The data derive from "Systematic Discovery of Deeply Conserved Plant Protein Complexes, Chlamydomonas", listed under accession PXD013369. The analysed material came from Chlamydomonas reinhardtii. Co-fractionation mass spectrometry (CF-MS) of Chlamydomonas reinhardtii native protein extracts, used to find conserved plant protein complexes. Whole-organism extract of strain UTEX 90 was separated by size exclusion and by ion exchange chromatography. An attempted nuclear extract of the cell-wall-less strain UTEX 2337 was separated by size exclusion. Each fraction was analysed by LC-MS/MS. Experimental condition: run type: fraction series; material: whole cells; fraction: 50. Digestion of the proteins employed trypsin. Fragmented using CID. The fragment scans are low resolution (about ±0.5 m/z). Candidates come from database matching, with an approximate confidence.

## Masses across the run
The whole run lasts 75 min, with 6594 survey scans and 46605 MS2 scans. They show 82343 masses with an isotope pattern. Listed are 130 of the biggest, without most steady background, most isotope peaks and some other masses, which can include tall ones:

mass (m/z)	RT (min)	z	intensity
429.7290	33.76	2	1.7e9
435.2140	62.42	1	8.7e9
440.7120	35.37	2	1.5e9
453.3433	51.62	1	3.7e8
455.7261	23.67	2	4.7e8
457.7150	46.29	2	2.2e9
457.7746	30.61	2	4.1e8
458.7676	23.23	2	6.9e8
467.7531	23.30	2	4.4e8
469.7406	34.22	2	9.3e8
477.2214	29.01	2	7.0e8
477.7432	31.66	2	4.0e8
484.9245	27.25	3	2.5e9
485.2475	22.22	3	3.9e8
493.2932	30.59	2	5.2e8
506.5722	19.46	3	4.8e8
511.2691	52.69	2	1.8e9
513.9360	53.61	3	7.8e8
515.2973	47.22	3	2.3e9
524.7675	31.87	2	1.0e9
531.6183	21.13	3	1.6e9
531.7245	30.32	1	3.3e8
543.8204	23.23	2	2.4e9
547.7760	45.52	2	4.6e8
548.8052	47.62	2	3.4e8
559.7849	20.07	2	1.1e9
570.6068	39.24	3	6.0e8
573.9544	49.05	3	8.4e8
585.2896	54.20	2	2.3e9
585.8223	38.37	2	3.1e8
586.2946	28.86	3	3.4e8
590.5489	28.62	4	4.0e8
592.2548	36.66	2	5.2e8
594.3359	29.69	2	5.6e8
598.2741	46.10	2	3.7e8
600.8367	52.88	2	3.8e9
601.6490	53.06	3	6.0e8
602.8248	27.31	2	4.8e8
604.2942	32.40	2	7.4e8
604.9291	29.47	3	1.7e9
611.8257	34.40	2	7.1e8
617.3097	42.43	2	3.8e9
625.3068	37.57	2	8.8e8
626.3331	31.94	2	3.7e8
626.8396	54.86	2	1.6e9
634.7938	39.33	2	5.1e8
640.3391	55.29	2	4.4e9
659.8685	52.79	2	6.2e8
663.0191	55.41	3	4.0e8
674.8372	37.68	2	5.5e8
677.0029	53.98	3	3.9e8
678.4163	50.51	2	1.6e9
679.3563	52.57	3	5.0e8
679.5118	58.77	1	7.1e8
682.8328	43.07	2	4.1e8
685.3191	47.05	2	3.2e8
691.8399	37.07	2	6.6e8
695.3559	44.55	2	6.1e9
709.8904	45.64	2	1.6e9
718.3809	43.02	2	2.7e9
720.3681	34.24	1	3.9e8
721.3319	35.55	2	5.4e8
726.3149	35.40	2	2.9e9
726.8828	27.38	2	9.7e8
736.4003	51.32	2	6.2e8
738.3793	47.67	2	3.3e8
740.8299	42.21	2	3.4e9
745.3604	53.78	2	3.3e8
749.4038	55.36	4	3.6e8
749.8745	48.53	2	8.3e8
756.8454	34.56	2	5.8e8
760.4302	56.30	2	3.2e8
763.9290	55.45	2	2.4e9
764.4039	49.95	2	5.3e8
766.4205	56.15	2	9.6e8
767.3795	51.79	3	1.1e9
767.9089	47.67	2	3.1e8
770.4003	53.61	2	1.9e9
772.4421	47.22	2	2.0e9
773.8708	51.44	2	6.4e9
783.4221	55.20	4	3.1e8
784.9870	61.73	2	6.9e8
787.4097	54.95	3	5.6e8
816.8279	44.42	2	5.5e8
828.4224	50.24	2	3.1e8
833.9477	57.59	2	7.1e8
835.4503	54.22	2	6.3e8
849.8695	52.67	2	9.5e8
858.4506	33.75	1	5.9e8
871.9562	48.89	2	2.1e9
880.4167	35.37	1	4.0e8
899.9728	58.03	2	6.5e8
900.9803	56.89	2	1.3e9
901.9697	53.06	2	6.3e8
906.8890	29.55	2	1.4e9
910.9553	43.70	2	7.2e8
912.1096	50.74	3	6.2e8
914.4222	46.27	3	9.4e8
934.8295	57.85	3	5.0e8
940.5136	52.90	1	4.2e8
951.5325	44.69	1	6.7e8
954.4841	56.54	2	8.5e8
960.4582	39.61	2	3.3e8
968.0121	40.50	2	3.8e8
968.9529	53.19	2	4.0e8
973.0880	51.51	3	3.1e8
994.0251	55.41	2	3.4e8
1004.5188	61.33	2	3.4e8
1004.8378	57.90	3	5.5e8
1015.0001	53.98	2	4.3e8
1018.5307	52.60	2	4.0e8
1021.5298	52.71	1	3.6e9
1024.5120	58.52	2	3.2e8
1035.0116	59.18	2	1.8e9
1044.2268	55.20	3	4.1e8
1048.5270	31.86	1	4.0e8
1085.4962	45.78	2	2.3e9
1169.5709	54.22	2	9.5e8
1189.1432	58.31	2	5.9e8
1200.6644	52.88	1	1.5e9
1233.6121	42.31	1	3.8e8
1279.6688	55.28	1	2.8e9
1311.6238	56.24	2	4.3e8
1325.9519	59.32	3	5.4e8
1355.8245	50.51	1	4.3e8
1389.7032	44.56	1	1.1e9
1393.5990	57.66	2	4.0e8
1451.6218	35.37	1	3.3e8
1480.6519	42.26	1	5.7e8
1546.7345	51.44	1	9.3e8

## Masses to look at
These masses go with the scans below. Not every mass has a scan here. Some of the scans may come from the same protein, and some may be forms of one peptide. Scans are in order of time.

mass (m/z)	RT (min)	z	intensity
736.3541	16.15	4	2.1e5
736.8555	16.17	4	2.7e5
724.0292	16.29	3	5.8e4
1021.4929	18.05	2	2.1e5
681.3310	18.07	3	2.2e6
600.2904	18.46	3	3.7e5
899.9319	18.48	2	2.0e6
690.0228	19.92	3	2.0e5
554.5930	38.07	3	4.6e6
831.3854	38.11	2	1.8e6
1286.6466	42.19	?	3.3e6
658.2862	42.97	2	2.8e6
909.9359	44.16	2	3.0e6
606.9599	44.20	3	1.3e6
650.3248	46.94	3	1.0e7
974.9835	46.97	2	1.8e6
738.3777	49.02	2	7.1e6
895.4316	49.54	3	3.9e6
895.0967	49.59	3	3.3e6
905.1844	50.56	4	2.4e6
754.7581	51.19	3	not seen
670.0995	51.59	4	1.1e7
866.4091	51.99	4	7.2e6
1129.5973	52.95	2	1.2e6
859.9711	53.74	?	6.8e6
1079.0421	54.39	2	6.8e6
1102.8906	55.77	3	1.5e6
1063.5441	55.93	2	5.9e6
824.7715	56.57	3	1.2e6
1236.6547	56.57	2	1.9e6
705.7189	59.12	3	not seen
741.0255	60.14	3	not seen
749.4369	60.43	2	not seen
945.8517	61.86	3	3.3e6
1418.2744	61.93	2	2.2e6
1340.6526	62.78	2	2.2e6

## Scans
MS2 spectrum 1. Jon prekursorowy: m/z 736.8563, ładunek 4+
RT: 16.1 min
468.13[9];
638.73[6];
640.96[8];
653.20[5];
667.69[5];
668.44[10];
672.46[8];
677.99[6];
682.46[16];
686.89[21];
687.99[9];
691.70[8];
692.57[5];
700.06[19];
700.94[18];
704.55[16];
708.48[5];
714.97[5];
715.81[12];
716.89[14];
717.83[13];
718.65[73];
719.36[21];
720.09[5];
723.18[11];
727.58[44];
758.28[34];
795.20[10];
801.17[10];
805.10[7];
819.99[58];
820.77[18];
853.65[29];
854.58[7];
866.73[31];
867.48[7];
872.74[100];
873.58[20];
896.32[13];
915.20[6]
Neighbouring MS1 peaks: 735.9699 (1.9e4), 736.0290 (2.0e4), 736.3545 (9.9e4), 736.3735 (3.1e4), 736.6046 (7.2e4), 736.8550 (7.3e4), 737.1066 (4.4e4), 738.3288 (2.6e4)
Match: AGAGAGTGQGAAAGQAHGAPGATAAGSGHSGAAAAAR selected as M+2
Match confidence: 85%
Could also be: nothing close
Source protein: FHA domain-containing protein (CHLRE_16g660100v5, A0A2K3CTH2)
Assignments:
b7-H2O: 468.13
b9-H2O: 653.20
y28+++: 758.28
y30+++: 819.99
y31+++: 853.65
y32+++: 872.74
y33+++: 896.32

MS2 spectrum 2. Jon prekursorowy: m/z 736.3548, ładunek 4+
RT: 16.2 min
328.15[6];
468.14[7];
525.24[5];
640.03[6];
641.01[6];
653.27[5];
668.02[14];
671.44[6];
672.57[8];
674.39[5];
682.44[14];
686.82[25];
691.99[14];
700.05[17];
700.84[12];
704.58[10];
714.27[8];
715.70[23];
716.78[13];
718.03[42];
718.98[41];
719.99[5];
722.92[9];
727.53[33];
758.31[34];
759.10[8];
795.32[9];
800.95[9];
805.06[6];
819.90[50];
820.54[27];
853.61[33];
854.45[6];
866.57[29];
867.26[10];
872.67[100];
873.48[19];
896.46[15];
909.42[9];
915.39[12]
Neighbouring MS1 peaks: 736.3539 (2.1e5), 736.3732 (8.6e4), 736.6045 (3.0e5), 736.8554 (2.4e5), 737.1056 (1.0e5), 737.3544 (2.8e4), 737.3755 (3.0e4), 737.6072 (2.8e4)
Match: AGAGAGTGQGAAAGQAHGAPGATAAGSGHSGAAAAAR
Match confidence: 90%
Could also be: nothing close
Source protein: FHA domain-containing protein (CHLRE_16g660100v5, A0A2K3CTH2)
Assignments:
b5: 328.15
b7-H2O: 468.14
b8-H2O: 525.24
b9-H2O: 653.27
b17++ or y24+++: 668.02
b9: 671.44
y8: 674.39
y25+++: 691.99
y26+++: 715.70
b19-H2O++: 722.92
y28+++: 758.31
y29+++: 800.95
y30+++: 819.90
y31+++: 853.61
y32+++: 872.67
y33+++: 896.46
y22++ or y34-H2O+++: 909.42
y34+++: 915.39

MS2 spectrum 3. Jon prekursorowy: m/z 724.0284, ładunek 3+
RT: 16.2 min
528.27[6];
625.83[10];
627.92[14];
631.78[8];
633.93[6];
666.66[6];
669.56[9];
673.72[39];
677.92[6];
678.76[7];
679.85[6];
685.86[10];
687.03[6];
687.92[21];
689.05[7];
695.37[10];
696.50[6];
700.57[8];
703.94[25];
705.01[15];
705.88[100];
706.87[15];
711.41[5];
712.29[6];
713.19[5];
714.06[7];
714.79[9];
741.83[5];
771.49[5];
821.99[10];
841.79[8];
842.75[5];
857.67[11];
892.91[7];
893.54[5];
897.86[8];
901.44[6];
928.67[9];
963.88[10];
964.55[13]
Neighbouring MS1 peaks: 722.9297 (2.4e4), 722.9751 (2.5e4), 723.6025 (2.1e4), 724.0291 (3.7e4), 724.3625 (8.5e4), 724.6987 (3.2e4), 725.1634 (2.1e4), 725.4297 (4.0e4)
Match: DKAAAATAAGGGGGAAAEAEPEAKK
Match confidence: 90%
Could also be: nothing close
Source protein: THUMP domain-containing protein (CHLRE_14g629550v5, A0A2K3CYK3)
Assignments:
b6: 528.27
y24+++: 685.86
y19++: 821.99
y20++: 857.67
y21++: 892.91
y8: 901.44
y22++: 928.67
y23++: 963.88

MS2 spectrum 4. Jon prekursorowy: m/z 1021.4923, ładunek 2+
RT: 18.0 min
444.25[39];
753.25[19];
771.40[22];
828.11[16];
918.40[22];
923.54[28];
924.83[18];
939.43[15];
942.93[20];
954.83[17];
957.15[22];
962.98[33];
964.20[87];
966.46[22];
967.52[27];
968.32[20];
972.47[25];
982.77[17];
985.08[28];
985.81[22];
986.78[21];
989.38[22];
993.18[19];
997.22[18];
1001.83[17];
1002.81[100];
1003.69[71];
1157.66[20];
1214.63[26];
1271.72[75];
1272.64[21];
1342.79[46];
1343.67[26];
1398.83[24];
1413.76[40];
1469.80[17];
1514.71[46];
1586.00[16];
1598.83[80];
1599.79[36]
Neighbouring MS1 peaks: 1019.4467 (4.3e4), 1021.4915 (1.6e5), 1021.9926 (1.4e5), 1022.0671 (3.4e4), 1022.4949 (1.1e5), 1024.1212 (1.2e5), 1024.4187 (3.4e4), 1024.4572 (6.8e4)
Match: DKAAAATAAGGGGGAAAEAEPEAK
Match confidence: 99%
Could also be: nothing close
Source protein: THUMP domain-containing protein (CHLRE_14g629550v5, A0A2K3CYK3)
Assignments:
y4: 444.25
b9: 771.40
y23++: 964.20
y13: 1157.66
y14: 1214.63
y15: 1271.72
y15 isotope: 1272.64
y16: 1342.79
y16 isotope: 1343.67
b18: 1398.83
y17: 1413.76
b19: 1469.80
y18: 1514.71
y19: 1586.00
b20: 1598.83
b20 isotope: 1599.79

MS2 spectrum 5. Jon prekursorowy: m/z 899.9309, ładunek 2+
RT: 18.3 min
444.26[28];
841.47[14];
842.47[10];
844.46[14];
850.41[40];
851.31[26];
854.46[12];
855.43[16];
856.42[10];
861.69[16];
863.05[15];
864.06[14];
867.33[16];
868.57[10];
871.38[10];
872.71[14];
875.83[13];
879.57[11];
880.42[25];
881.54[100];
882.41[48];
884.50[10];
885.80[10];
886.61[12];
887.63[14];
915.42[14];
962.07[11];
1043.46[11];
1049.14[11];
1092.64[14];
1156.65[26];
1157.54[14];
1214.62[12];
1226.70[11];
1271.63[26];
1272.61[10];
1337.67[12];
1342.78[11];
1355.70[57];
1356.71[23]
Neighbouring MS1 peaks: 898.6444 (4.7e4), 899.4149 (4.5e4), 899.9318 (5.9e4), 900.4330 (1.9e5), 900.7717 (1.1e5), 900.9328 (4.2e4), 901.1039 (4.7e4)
Relative to scan 4, this peptide measures about 243.12 Da lighter. The peaks in common include scan 4's y4, y13, y14, y15 and y16. Shifted by that mass: scan 4's b19 to 1226.70 (b17 here), b20 to 1355.70 (b18 here).
Match: AAAATAAGGGGGAAAEAEPEAK
Match confidence: 90%
Could also be: nothing close
Source protein: THUMP domain-containing protein (CHLRE_14g629550v5, A0A2K3CYK3)
Assignments:
y4: 444.26
y8: 844.46
b13: 884.50
y9: 915.42
y11: 1043.46
y13: 1157.54
y14: 1214.62
b17: 1226.70
y15: 1271.63
y15 isotope: 1272.61
b18-H2O: 1337.67
y16: 1342.78
b18: 1355.70
b18 isotope: 1356.71

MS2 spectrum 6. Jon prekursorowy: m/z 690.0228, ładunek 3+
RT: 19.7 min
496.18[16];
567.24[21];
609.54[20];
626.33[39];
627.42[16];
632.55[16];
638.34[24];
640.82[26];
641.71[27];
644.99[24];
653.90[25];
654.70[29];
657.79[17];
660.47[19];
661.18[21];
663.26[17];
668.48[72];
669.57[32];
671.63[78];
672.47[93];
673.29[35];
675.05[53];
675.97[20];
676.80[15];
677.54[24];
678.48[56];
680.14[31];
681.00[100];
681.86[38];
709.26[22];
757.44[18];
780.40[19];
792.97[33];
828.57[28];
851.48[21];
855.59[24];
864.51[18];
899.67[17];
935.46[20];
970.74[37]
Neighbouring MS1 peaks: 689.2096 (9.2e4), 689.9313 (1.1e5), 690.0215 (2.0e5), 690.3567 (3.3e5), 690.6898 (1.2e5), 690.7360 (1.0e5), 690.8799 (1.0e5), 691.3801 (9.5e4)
Match: KAAAAAAATSSSSAAAAAAAHSPR
Match confidence: 99%
Could also be: nothing close
Source protein: Uncharacterized protein (CHLRE_11g481500v5, A0A2K3D8R8)
Assignments:
y4: 496.18
y5: 567.24
b15++: 609.54
b8: 626.33
b8 isotope: 627.42
y6: 638.34
b16++: 644.99
y15++: 671.63
b17++: 680.14
y7: 709.26
y17++: 757.44
y8: 780.40
y18++: 792.97
y19++: 828.57
y9: 851.48
y21++: 899.67
y22++: 935.46
y23++: 970.74

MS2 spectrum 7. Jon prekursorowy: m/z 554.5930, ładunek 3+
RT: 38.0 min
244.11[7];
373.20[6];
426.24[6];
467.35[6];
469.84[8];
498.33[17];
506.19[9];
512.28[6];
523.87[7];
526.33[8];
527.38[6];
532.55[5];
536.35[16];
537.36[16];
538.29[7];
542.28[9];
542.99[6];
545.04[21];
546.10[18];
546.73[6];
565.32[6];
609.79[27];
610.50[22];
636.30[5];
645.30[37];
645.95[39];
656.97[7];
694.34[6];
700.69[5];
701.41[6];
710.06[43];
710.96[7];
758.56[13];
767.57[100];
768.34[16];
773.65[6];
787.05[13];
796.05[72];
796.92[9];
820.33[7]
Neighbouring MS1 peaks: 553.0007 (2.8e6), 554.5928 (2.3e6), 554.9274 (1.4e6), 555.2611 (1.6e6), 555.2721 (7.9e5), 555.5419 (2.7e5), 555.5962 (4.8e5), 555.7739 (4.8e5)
Match: AGDEATALIEEHYDK
Match confidence: 99%
Could also be: nothing close
Source protein: THUMP domain-containing protein (CHLRE_14g629550v5, A0A2K3CYK3)
Assignments:
b4: 373.20
b5-H2O: 426.24
y7++: 467.35
y8++: 523.87
y10++: 609.79
y11++: 645.30
y12++: 710.06
b14++ or y13-H2O++: 758.56
y13++: 767.57
y14-H2O++: 787.05
y14++: 796.05
y6: 820.33

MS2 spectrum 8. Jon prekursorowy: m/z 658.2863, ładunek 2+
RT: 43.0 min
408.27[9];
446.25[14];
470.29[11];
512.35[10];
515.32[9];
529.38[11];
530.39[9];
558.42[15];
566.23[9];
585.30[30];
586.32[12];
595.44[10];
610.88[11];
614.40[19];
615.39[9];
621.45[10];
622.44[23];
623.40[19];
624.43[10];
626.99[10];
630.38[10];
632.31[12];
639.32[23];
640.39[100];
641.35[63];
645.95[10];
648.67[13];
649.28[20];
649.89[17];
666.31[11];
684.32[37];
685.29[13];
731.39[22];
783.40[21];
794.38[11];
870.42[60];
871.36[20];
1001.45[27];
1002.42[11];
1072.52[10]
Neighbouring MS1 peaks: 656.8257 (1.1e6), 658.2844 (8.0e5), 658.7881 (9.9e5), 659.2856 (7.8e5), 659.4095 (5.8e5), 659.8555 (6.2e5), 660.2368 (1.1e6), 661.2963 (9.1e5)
Match: N[+0.9840]GAAMSVVDC[+57.0215]YK
Match confidence: 95%
Could also be: nothing close
Source protein: THUMP domain-containing protein (CHLRE_14g629550v5, A0A2K3CYK3)
Assignments:
b5: 446.25
y3: 470.29
b6-H2O: 515.32
y4: 585.30
y4 isotope: 586.32
b7: 632.31
parent-H2O++: 649.28
y5-H2O: 666.31
y5: 684.32
y5 isotope: 685.29
b8: 731.39
y6: 783.40
y7: 870.42
y7 isotope: 871.36
y8: 1001.45
y8 isotope: 1002.42
y9: 1072.52

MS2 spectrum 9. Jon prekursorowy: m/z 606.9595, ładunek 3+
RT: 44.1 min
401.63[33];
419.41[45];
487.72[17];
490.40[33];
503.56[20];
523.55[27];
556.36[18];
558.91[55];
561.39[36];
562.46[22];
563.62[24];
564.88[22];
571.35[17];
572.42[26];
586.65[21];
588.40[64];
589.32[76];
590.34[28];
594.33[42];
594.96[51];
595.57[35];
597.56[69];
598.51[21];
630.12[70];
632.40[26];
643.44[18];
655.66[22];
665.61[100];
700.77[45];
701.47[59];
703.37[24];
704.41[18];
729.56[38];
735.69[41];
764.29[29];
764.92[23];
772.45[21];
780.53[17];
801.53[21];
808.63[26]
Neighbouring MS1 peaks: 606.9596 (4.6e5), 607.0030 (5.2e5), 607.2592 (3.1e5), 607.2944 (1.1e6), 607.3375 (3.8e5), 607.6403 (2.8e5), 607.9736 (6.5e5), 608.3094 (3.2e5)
Match: LC[+57.0215]TGEAAAEAAAAAAAGGTGK
Match confidence: 90%
Could also be: nothing close
Source protein: THUMP domain-containing protein (CHLRE_14g629550v5, A0A2K3CYK3)
Assignments:
y5: 419.41
b10++: 487.72
y6: 490.40
y13++ or b11++: 523.55
y14++ or b12++: 558.91
y7: 561.39
b13++ or y15++: 594.33
y16++ or b14++: 630.12
y8 or b6: 632.40
b15++: 665.61
b7: 703.37
b17++: 729.56
b19++: 808.63

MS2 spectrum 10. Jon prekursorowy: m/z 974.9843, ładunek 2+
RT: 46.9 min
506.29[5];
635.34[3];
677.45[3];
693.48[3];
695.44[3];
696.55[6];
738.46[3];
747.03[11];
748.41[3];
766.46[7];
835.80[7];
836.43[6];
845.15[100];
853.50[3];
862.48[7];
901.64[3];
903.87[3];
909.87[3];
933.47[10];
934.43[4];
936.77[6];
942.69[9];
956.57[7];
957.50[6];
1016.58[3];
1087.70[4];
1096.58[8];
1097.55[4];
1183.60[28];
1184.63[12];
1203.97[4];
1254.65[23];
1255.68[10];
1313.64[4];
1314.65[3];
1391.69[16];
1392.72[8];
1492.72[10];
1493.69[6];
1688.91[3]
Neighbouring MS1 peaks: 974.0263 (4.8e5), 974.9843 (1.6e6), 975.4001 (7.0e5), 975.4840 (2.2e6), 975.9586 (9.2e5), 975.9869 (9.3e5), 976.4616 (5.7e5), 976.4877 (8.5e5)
Match: FLPVTHASYANLEEMAR
Match confidence: 99%
Could also be: nothing close
Source protein: THUMP domain-containing protein (CHLRE_14g629550v5, A0A2K3CYK3)
Assignments:
y4: 506.29
y5: 635.34
b6-H2O: 677.45
b6: 695.44
y12++: 696.55
a7: 738.46
y13++: 747.03
b7: 766.46
y15++: 845.15
b8: 853.50
y7: 862.48
y16++: 901.64
y8: 933.47
y8 isotope: 934.43
b9: 1016.58
b10: 1087.70
y9: 1096.58
y9 isotope: 1097.55
y10: 1183.60
y11: 1254.65
y11 isotope: 1255.68
y12: 1391.69
y12 isotope: 1392.72
y13: 1492.72
y13 isotope: 1493.69
y15: 1688.91

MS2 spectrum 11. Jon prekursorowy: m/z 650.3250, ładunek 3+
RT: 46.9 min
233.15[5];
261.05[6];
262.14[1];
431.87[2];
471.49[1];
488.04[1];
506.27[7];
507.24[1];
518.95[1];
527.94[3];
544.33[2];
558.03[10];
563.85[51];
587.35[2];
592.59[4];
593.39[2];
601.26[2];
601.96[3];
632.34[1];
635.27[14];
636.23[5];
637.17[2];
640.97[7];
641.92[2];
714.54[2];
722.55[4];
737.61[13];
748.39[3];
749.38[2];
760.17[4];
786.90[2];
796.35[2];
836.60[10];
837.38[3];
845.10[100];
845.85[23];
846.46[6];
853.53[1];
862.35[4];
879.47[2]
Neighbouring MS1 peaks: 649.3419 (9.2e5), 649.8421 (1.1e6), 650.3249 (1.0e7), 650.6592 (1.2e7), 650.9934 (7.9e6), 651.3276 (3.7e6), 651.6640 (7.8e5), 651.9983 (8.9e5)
The same neutral mass as scan 10, at another charge and at about the same time. The peaks in common include scan 10's y4, y5, y7 and y15++.
Match: FLPVTHASYANLEEMAR
Match confidence: 99%
Could also be: nothing close
Source protein: THUMP domain-containing protein (CHLRE_14g629550v5, A0A2K3CYK3)
Assignments:
a2: 233.15
b2: 261.05
y4: 506.27
y4 isotope: 507.24
b10++: 544.33
y15+++: 563.85
y5: 635.27
y5 isotope: 636.23
b13++: 722.55
y13-H2O++: 737.61
y15++: 845.10
y7: 862.35

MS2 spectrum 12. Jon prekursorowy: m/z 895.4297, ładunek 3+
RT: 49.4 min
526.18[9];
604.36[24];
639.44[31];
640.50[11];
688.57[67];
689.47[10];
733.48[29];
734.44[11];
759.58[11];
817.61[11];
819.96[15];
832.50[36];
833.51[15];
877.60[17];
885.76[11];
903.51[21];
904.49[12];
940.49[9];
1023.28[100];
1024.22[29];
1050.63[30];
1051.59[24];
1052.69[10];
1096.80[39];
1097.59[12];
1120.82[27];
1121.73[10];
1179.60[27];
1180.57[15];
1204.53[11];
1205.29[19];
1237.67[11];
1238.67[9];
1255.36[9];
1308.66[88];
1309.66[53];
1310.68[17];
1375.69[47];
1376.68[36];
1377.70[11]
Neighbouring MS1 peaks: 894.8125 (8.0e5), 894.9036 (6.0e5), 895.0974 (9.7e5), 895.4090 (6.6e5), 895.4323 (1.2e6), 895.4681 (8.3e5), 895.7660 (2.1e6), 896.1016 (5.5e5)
Match: LLAGHFPEGEDAAPVEFAVEYEHR selected as M+1
Match confidence: 99%
Could also be: nothing close
Source protein: THUMP domain-containing protein (CHLRE_14g629550v5, A0A2K3CYK3)
Assignments:
y4: 604.36
b6: 639.44
b6 isotope: 640.50
y11++: 688.57
y5: 733.48
y5 isotope: 734.44
y13++: 759.58
b16++: 817.61
y22+++: 819.96
y6: 832.50
y6 isotope: 833.51
y7: 903.51
y18++: 1023.28
y8: 1050.63
y19++: 1096.80
y9: 1179.60
y9 isotope: 1180.57
b12: 1237.67
b12 isotope: 1238.67
b23++: 1255.36
b13: 1308.66
b13 isotope: 1309.66
y11: 1375.69
y11 isotope: 1376.68

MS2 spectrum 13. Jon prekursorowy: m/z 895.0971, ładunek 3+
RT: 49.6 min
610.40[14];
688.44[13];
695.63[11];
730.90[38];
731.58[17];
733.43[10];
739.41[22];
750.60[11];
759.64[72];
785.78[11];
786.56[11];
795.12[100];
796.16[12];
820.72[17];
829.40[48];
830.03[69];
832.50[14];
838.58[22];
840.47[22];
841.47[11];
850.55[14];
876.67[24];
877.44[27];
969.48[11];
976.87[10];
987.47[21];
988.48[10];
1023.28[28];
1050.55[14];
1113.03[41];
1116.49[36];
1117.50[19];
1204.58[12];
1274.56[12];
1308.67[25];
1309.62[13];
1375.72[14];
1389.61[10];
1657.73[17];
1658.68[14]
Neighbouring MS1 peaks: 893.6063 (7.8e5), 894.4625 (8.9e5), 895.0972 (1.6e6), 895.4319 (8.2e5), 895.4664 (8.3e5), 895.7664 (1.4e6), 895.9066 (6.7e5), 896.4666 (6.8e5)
Match: LLAGHFPEGEDAAPVEFAVEYEHR
Match confidence: 90%
Could also be: nothing close
Source protein: THUMP domain-containing protein (CHLRE_14g629550v5, A0A2K3CYK3)
Assignments:
b12-H2O++: 610.40
y11++: 688.44
y19+++: 731.58
y5: 733.43
y13-H2O++: 750.60
y13++: 759.64
y6: 832.50
y18++: 1023.28
y8: 1050.55
b21-H2O++: 1113.03
b13: 1308.67
b13 isotope: 1309.62
y11: 1375.72

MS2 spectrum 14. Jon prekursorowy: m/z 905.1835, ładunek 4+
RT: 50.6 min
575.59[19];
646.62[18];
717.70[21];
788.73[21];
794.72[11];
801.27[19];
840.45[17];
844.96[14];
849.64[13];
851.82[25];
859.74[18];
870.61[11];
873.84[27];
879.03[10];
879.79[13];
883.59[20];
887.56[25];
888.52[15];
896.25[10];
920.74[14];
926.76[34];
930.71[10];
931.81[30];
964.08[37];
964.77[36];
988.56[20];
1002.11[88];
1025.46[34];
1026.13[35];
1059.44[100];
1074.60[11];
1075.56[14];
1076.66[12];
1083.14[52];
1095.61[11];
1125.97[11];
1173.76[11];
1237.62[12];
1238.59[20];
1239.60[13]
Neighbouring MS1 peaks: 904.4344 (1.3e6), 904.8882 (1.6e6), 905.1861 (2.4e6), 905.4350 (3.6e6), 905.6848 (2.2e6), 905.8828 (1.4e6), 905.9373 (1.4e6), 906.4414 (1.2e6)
Match: AGDEATALIEEHYDKLC[+57.0215]TGEAAAEAAAAAAAGGTGKR
Match confidence: 90%
Could also be: nothing close
Source protein: THUMP domain-containing protein (CHLRE_14g629550v5, A0A2K3CYK3)
Assignments:
y6: 575.59
y7: 646.62
y8: 717.70
y9: 788.73
y19++: 801.27
y26+++: 840.45
y20++: 851.82
y10: 859.74
y11: 930.71
y21++: 931.81
y29+++: 964.08
y31+++: 1025.46
y34+++: 1125.97
b22++: 1173.76

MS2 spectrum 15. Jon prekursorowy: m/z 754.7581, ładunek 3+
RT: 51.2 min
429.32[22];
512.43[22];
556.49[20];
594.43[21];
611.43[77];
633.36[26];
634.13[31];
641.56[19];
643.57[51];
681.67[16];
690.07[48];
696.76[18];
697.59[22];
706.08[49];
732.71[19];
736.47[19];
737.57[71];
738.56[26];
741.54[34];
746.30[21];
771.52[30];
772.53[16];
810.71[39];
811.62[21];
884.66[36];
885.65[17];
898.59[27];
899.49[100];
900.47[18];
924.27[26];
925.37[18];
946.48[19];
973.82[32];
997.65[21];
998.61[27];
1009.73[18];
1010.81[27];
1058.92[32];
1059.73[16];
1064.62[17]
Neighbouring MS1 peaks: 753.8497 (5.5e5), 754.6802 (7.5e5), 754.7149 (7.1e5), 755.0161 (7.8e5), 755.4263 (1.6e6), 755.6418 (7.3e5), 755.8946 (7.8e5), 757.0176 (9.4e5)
Match: VVGAHYLGPNAGEIIQGVAVAVK
Match confidence: 90%
Could also be: nothing close
Source protein: thioredoxin-disulfide reductase (NADPH) (Q8H6T2)
Assignments:
b13++: 633.36
y7: 643.57
b14++: 690.07
b15-H2O++: 737.57
y8: 771.52
y8 isotope: 772.53
b16++: 810.71
y9: 884.66
y9 isotope: 885.65
b19++: 924.27
b20++: 973.82
y10: 997.65
b22++: 1058.92

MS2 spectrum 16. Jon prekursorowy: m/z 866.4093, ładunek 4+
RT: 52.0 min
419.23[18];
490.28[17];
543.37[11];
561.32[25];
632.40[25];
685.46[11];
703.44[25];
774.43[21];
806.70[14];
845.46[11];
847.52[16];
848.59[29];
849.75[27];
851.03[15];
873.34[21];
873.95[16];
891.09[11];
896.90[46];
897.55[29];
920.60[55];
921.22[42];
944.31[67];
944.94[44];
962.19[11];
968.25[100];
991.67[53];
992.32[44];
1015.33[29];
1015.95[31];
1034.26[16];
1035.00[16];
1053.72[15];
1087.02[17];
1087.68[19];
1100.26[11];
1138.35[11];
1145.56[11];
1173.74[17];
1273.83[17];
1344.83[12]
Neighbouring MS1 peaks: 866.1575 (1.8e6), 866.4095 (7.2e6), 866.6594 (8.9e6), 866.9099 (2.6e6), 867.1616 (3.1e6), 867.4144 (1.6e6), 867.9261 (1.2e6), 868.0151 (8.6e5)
Match: AGDEATALIEEHYDKLC[+57.0215]TGEAAAEAAAAAAAGGTGK selected as M+1
Match confidence: 90%
Could also be: nothing close
Source protein: THUMP domain-containing protein (CHLRE_14g629550v5, A0A2K3CYK3)
Assignments:
y5: 419.23
y6: 490.28
y7-H2O: 543.37
y7: 561.32
y8: 632.40
y9-H2O or y17-H2O++: 685.46
y9: 703.44
y10: 774.43
b23+++: 806.70
y11: 845.46
b25+++: 873.34
b26+++: 896.90
b27+++: 920.60
b28+++: 944.31
b30+++: 991.67
b31+++: 1015.33
b32+++: 1034.26
b34+++: 1087.02
b21++: 1138.35
b22++: 1173.74
b24++: 1273.83
b26++: 1344.83

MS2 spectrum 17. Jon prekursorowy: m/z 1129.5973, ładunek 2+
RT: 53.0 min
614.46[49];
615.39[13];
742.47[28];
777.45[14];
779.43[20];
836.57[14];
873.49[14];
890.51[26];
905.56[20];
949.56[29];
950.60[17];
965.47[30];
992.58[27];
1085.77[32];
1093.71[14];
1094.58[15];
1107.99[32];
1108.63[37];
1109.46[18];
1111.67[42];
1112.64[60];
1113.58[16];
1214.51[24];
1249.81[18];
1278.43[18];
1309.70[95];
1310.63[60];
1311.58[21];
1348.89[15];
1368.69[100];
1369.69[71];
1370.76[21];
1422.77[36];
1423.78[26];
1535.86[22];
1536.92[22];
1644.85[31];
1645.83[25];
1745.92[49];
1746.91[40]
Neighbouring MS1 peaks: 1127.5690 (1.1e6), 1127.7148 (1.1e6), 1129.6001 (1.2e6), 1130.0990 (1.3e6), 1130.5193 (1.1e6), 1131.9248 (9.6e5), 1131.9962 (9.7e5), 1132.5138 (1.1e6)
Match: ALAEQPILLGEMSYQPTAAVR
Match confidence: 90%
Could also be: nothing close
Source protein: Intraflagellar transport protein 22 (FAP9, A8HME3)
Assignments:
y6: 614.46
y6 isotope: 615.39
y7: 742.47
b8: 836.57
y16++: 873.49
y8: 905.56
b9: 949.56
b9 isotope: 950.60
y9: 992.58
y12: 1309.70
y12 isotope: 1310.63
y13: 1422.77
y13 isotope: 1423.78
y14: 1535.86
y14 isotope: 1536.92
b15: 1644.85
b15 isotope: 1645.83
y16: 1745.92
y16 isotope: 1746.91

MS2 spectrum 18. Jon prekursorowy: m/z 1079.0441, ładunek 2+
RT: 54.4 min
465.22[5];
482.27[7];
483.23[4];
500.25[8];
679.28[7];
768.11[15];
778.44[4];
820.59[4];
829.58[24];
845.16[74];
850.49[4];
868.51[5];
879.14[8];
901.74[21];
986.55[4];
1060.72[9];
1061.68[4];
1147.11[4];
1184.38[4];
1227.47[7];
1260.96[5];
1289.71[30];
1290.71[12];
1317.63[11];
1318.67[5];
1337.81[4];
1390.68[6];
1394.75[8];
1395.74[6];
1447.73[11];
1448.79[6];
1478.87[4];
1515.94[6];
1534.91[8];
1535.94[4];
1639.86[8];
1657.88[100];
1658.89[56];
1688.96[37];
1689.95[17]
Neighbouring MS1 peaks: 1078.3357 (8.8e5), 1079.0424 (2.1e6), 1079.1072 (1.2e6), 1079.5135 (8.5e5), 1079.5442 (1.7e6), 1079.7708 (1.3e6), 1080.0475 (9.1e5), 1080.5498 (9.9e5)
Match: GSGQAVPLGTPLGMLVTC[+57.0215]DAGR
Match confidence: 90%
Could also be: nothing close
Source protein: THUMP domain-containing protein (CHLRE_14g629550v5, A0A2K3CYK3)
Assignments:
b6-H2O: 482.27
b6: 500.25
y6: 679.28
y7: 778.44
y16-H2O++: 820.59
y16++: 829.58
b10-H2O: 850.49
b10: 868.51
y17++: 879.14
b12-H2O: 1060.72
y12: 1289.71
y12 isotope: 1290.71
y13: 1390.68
y14: 1447.73
y14 isotope: 1448.79
b16: 1478.87
y16-H2O: 1639.86
y16: 1657.88
y16 isotope: 1658.89

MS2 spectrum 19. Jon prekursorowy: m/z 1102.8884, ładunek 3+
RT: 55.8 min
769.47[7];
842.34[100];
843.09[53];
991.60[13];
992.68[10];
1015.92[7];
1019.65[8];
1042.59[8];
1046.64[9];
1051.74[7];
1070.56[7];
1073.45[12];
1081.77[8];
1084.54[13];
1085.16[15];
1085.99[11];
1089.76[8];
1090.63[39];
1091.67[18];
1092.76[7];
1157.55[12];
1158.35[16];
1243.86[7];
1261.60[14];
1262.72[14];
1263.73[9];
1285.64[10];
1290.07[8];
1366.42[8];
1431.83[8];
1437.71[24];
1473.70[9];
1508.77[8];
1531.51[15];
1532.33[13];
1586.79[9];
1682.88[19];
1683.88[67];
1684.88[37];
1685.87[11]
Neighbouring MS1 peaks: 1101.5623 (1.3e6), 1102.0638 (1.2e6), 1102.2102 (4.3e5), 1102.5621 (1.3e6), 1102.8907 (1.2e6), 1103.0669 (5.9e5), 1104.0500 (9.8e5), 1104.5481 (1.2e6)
Match: KVC[+57.0215]LLDYVVPSPAGTSWGLGGTC[+57.0215]VNVGC[+57.0215]IPK selected as M+2
Match confidence: 85%
Could also be: nothing close
Source protein: thioredoxin-disulfide reductase (NADPH) (Q8H6T2)
Assignments:
y7-H2O: 769.47
b8: 991.60
b8 isotope: 992.68
y20++: 1015.92
y9: 1046.64
b21-H2O++: 1070.56
b9: 1090.63
b9 isotope: 1091.67
y23++: 1157.55
y12: 1261.60
y12 isotope: 1262.72
b26++: 1366.42
y14: 1431.83
b29++: 1531.51

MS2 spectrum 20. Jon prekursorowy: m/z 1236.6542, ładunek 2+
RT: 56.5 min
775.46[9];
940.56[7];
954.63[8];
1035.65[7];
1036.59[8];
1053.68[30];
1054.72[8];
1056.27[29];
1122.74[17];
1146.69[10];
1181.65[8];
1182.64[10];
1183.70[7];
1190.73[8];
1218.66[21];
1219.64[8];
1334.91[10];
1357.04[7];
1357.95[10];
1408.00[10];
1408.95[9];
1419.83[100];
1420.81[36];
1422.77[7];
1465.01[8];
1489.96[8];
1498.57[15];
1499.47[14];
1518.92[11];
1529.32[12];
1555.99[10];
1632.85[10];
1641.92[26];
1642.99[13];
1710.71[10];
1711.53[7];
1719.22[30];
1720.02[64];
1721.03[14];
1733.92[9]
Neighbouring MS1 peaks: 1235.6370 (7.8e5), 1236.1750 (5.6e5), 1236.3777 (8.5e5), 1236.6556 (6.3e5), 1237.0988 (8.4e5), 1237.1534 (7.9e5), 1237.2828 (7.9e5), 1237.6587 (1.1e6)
Match: IPVTAEQTNVPSIYAIGDVLESR
Match confidence: 90%
Could also be: nothing close
Source protein: thioredoxin-disulfide reductase (NADPH) (Q8H6T2)
Assignments:
y7: 775.46
b9: 954.63
b10-H2O: 1035.65
b10-NH3: 1036.59
b10: 1053.68
b10 isotope: 1054.72
y10: 1122.74
y11-NH3: 1218.66
y13: 1419.83
y13 isotope: 1420.81
y14: 1518.92
y15: 1632.85
y16: 1733.92

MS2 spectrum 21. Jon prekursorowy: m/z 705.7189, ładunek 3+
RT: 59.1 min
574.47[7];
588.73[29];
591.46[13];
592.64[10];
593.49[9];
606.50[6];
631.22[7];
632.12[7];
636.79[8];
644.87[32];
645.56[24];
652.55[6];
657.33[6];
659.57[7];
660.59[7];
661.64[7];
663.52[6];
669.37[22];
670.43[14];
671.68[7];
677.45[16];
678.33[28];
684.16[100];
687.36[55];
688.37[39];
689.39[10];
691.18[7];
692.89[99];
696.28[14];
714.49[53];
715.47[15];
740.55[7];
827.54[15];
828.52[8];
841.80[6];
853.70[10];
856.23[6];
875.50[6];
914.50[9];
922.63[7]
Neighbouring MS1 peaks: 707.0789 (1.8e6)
Match: LGHNDEPLLDALLPLVTER
Match confidence: 60%
Could also be: nothing close
Source protein: Uncharacterized protein (CHLRE_09g392579v5, A8J070), if the peptide is right
Assignments:
b11++: 588.73
b12++: 644.87
y6: 714.49
y6 isotope: 715.47
y7: 827.54
y7 isotope: 828.52
y8-H2O: 922.63

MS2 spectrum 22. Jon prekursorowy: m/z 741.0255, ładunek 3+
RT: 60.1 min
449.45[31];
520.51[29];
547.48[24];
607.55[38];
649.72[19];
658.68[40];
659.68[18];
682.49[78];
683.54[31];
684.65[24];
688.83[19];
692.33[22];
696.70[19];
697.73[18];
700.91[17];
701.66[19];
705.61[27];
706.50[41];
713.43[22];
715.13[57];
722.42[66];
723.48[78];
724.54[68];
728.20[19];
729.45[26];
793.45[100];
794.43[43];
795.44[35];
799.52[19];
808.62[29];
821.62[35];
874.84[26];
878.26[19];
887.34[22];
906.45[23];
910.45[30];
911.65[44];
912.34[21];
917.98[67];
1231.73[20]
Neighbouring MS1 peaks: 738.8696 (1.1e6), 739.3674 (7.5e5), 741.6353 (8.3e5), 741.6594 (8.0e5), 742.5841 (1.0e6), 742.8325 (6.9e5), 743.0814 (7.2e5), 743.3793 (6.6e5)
Match: SKDDVLATLADWLADSAC[+57.0215]NR
Match confidence: 90%
Could also be: nothing close
Source protein: Coatomer subunit epsilon (CHLRE_13g592450v5, A8IWB5)
Assignments:
y3: 449.45
y4: 520.51
y5: 607.55
b12-H2O++: 649.72
b12++ or b6: 658.68
y12++: 696.70
b13++: 715.13
y6: 722.42
b7: 729.45
y7: 793.45
y7 isotope: 794.43
b17-H2O++: 878.26
b17++: 887.34
y8: 906.45

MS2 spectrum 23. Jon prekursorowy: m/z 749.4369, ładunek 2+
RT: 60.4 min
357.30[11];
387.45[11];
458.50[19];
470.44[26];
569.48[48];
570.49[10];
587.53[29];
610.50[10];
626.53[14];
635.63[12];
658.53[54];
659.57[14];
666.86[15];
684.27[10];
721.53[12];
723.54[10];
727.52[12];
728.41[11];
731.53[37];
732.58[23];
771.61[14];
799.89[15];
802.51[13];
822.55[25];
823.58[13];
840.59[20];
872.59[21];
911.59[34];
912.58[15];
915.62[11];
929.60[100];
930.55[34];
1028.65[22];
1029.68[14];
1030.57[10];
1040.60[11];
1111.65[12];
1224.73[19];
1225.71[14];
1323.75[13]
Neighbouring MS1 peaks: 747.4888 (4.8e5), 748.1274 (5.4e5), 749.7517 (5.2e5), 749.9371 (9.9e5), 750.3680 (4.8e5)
Match: DLQLVGTLAEALVR
Match confidence: 99%
Could also be: nothing close
Source protein: Uncharacterized protein (CHLRE_09g392579v5, A8J070)
Assignments:
b3: 357.30
y3: 387.45
y4: 458.50
b4: 470.44
b5: 569.48
b5 isotope: 570.49
y5: 587.53
b6: 626.53
y12++: 635.63
y6: 658.53
y6 isotope: 659.57
b7: 727.52
y7: 771.61
b8-H2O: 822.55
b8: 840.59
y8: 872.59
b9: 911.59
b9 isotope: 912.58
y9: 929.60
y9 isotope: 930.55
y10: 1028.65
y10 isotope: 1029.68
b10: 1040.60
b11: 1111.65
b12: 1224.73
b12 isotope: 1225.71
b13: 1323.75

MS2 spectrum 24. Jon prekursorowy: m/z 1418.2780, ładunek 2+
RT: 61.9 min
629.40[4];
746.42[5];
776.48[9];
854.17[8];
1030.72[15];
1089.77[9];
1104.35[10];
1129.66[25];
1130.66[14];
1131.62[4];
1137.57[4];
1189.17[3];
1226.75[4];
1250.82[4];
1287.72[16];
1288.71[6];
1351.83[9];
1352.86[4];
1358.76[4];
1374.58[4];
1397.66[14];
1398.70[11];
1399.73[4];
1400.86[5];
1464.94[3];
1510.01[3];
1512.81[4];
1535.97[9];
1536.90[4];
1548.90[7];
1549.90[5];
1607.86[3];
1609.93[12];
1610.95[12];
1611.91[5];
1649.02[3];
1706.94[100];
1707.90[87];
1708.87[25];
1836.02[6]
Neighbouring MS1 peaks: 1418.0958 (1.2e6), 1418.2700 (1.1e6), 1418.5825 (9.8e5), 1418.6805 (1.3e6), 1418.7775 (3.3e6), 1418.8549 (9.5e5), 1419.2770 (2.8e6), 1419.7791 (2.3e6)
Match: GVIFIVFPQQPPPGAPTPFQVAMAIGR
Match confidence: 90%
Could also be: nothing close
Source protein: THUMP domain-containing protein (CHLRE_14g629550v5, A0A2K3CYK3)
Assignments:
b6: 629.40
b7: 776.48
y17++: 854.17
y20++: 1030.72
y10: 1089.77
y21++: 1104.35
b10: 1129.66
b10 isotope: 1130.66
b11: 1226.75
y12: 1287.72
y12 isotope: 1288.71
y13: 1358.76
y15: 1512.81
b15: 1548.90
b15 isotope: 1549.90
y16: 1609.93
y16 isotope: 1610.95
y17: 1706.94
y17 isotope: 1707.90

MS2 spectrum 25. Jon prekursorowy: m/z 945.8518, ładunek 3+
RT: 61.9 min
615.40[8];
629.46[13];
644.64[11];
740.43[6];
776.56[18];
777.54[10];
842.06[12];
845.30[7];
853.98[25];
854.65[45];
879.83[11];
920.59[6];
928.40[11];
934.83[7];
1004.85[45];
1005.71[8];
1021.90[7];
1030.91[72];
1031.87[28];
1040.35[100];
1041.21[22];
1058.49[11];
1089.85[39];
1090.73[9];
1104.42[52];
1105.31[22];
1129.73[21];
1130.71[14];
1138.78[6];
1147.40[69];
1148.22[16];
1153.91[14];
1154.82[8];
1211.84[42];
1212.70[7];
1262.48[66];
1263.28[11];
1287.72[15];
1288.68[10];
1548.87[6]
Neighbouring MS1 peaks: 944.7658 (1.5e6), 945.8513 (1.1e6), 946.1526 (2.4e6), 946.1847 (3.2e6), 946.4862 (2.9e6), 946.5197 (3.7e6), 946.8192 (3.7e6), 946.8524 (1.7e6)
Same neutral mass as scan 24, at another charge and at about the same time. The peaks in common include scan 24's b7, b10, b15, y10, y12, y17++, y20++ and y21++.
Match: GVIFIVFPQQPPPGAPTPFQVAMAIGR
Match confidence: 90%
Could also be: nothing close
Source protein: THUMP domain-containing protein (CHLRE_14g629550v5, A0A2K3CYK3)
Assignments:
b6: 629.46
y12++: 644.64
b7: 776.56
b7 isotope: 777.54
y17++: 853.98
y20++: 1030.91
y10: 1089.85
y10 isotope: 1090.73
y21++: 1104.42
b10: 1129.73
b10 isotope: 1130.71
y22++: 1153.91
y12: 1287.72
y12 isotope: 1288.68
b15: 1548.87

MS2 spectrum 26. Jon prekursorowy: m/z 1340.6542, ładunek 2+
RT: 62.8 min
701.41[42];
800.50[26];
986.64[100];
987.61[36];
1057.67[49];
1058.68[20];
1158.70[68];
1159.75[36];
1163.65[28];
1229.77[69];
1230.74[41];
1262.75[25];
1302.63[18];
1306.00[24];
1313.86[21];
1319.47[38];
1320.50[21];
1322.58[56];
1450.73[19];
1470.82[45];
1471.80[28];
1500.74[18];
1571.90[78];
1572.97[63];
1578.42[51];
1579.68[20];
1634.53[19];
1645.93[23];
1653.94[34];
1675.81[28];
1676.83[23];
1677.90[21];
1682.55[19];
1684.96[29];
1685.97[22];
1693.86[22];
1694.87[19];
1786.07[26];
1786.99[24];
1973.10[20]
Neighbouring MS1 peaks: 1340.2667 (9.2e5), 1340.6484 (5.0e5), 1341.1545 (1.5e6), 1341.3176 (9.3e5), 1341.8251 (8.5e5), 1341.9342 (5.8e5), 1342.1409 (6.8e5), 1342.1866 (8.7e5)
Match: SMSATDDDATLTQLATAWVGQALGGAK selected as M+1
Match confidence: 90%
Could also be: nothing close
Source protein: Coatomer subunit epsilon (CHLRE_13g592450v5, A8IWB5)
Assignments:
y8: 701.41
y9: 800.50
y10: 986.64
y10 isotope: 987.61
y11: 1057.67
y11 isotope: 1058.68
y12: 1158.70
y12 isotope: 1159.75
y13: 1229.77
y13 isotope: 1230.74
b14: 1450.73
y15: 1470.82
y15 isotope: 1471.80
y16: 1571.90
y16 isotope: 1572.97
b17-H2O: 1675.81
y17: 1684.96
y17 isotope: 1685.97
b17: 1693.86
b17 isotope: 1694.87
y18: 1786.07
y18 isotope: 1786.99

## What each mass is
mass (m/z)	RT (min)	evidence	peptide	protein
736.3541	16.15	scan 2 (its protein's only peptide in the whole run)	AGAGAGTGQGAAAGQAHGAPGATAAGSGHSGAAAAAR	FHA domain-containing protein (A0A2K3CTH2) (rests on one peptide)
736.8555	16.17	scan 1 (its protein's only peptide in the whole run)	AGAGAGTGQGAAAGQAHGAPGATAAGSGHSGAAAAAR selected as M+2	FHA domain-containing protein (A0A2K3CTH2) (rests on one peptide)
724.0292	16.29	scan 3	DKAAAATAAGGGGGAAAEAEPEAKK	THUMP domain-containing protein (A0A2K3CYK3)
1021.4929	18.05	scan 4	DKAAAATAAGGGGGAAAEAEPEAK	THUMP domain-containing protein (A0A2K3CYK3)
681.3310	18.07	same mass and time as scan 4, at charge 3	DKAAAATAAGGGGGAAAEAEPEAK	THUMP domain-containing protein (A0A2K3CYK3)
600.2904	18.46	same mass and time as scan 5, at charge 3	AAAATAAGGGGGAAAEAEPEAK	THUMP domain-containing protein (A0A2K3CYK3)
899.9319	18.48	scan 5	AAAATAAGGGGGAAAEAEPEAK	THUMP domain-containing protein (A0A2K3CYK3)
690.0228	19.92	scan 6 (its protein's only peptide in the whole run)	KAAAAAAATSSSSAAAAAAAHSPR	Uncharacterized protein (A0A2K3D8R8) (rests on one peptide)
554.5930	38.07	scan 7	AGDEATALIEEHYDK	THUMP domain-containing protein (A0A2K3CYK3)
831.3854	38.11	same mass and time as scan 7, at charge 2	AGDEATALIEEHYDK	THUMP domain-containing protein (A0A2K3CYK3)
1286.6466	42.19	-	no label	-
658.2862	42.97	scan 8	N[+0.9840]GAAMSVVDC[+57.0215]YK	THUMP domain-containing protein (A0A2K3CYK3)
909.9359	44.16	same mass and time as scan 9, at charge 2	LC[+57.0215]TGEAAAEAAAAAAAGGTGK	THUMP domain-containing protein (A0A2K3CYK3)
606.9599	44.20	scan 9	LC[+57.0215]TGEAAAEAAAAAAAGGTGK	THUMP domain-containing protein (A0A2K3CYK3)
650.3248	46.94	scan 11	FLPVTHASYANLEEMAR	THUMP domain-containing protein (A0A2K3CYK3)
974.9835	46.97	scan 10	FLPVTHASYANLEEMAR	THUMP domain-containing protein (A0A2K3CYK3)
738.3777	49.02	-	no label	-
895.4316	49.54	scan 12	LLAGHFPEGEDAAPVEFAVEYEHR selected as M+1	THUMP domain-containing protein (A0A2K3CYK3)
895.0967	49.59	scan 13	LLAGHFPEGEDAAPVEFAVEYEHR	THUMP domain-containing protein (A0A2K3CYK3)
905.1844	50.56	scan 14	AGDEATALIEEHYDKLC[+57.0215]TGEAAAEAAAAAAAGGTGKR	THUMP domain-containing protein (A0A2K3CYK3)
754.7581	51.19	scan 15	VVGAHYLGPNAGEIIQGVAVAVK	thioredoxin-disulfide reductase (NADPH) (Q8H6T2)
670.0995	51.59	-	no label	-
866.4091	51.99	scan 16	AGDEATALIEEHYDKLC[+57.0215]TGEAAAEAAAAAAAGGTGK selected as M+1	THUMP domain-containing protein (A0A2K3CYK3)
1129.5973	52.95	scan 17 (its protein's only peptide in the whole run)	ALAEQPILLGEMSYQPTAAVR	FAP9 (rests on one peptide)
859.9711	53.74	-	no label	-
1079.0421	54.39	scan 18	GSGQAVPLGTPLGMLVTC[+57.0215]DAGR	THUMP domain-containing protein (A0A2K3CYK3)
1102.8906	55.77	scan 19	KVC[+57.0215]LLDYVVPSPAGTSWGLGGTC[+57.0215]VNVGC[+57.0215]IPK selected as M+2	thioredoxin-disulfide reductase (NADPH) (Q8H6T2)
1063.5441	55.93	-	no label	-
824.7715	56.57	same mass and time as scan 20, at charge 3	IPVTAEQTNVPSIYAIGDVLESR	thioredoxin-disulfide reductase (NADPH) (Q8H6T2)
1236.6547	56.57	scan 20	IPVTAEQTNVPSIYAIGDVLESR	thioredoxin-disulfide reductase (NADPH) (Q8H6T2)
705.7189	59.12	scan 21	LGHNDEPLLDALLPLVTER (uncertain)	Uncharacterized protein (A8J070), if the peptide is right
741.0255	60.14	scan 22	SKDDVLATLADWLADSAC[+57.0215]NR	Coatomer subunit epsilon (A8IWB5)
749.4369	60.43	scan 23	DLQLVGTLAEALVR	Uncharacterized protein (A8J070)
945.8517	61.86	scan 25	GVIFIVFPQQPPPGAPTPFQVAMAIGR	THUMP domain-containing protein (A0A2K3CYK3)
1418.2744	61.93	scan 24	GVIFIVFPQQPPPGAPTPFQVAMAIGR	THUMP domain-containing protein (A0A2K3CYK3)
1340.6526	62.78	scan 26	SMSATDDDATLTQLATAWVGQALGGAK selected as M+1	Coatomer subunit epsilon (A8IWB5)

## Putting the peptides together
- Scans 3, 4, 5, 7, 8, 9, 10, 11, 12, 13, 14, 16, 18, 24 and 25: 12 peptides of THUMP domain-containing protein (CHLRE_14g629550v5, A0A2K3CYK3). These scans cover residues 50-71, 75-111, 118-142, 192-218, 234-250, 255-278 and 319-330 of its 388 residues.
- Scans 15, 19 and 20: 3 peptides of thioredoxin-disulfide reductase (NADPH) (Q8H6T2). These scans cover residues 40-70, 315-337 and 469-491 of its 533 residues.
- Scans 22 and 26: 2 peptides of Coatomer subunit epsilon (CHLRE_13g592450v5, A8IWB5). These scans cover residues 82-101 and 157-183 of its 288 residues.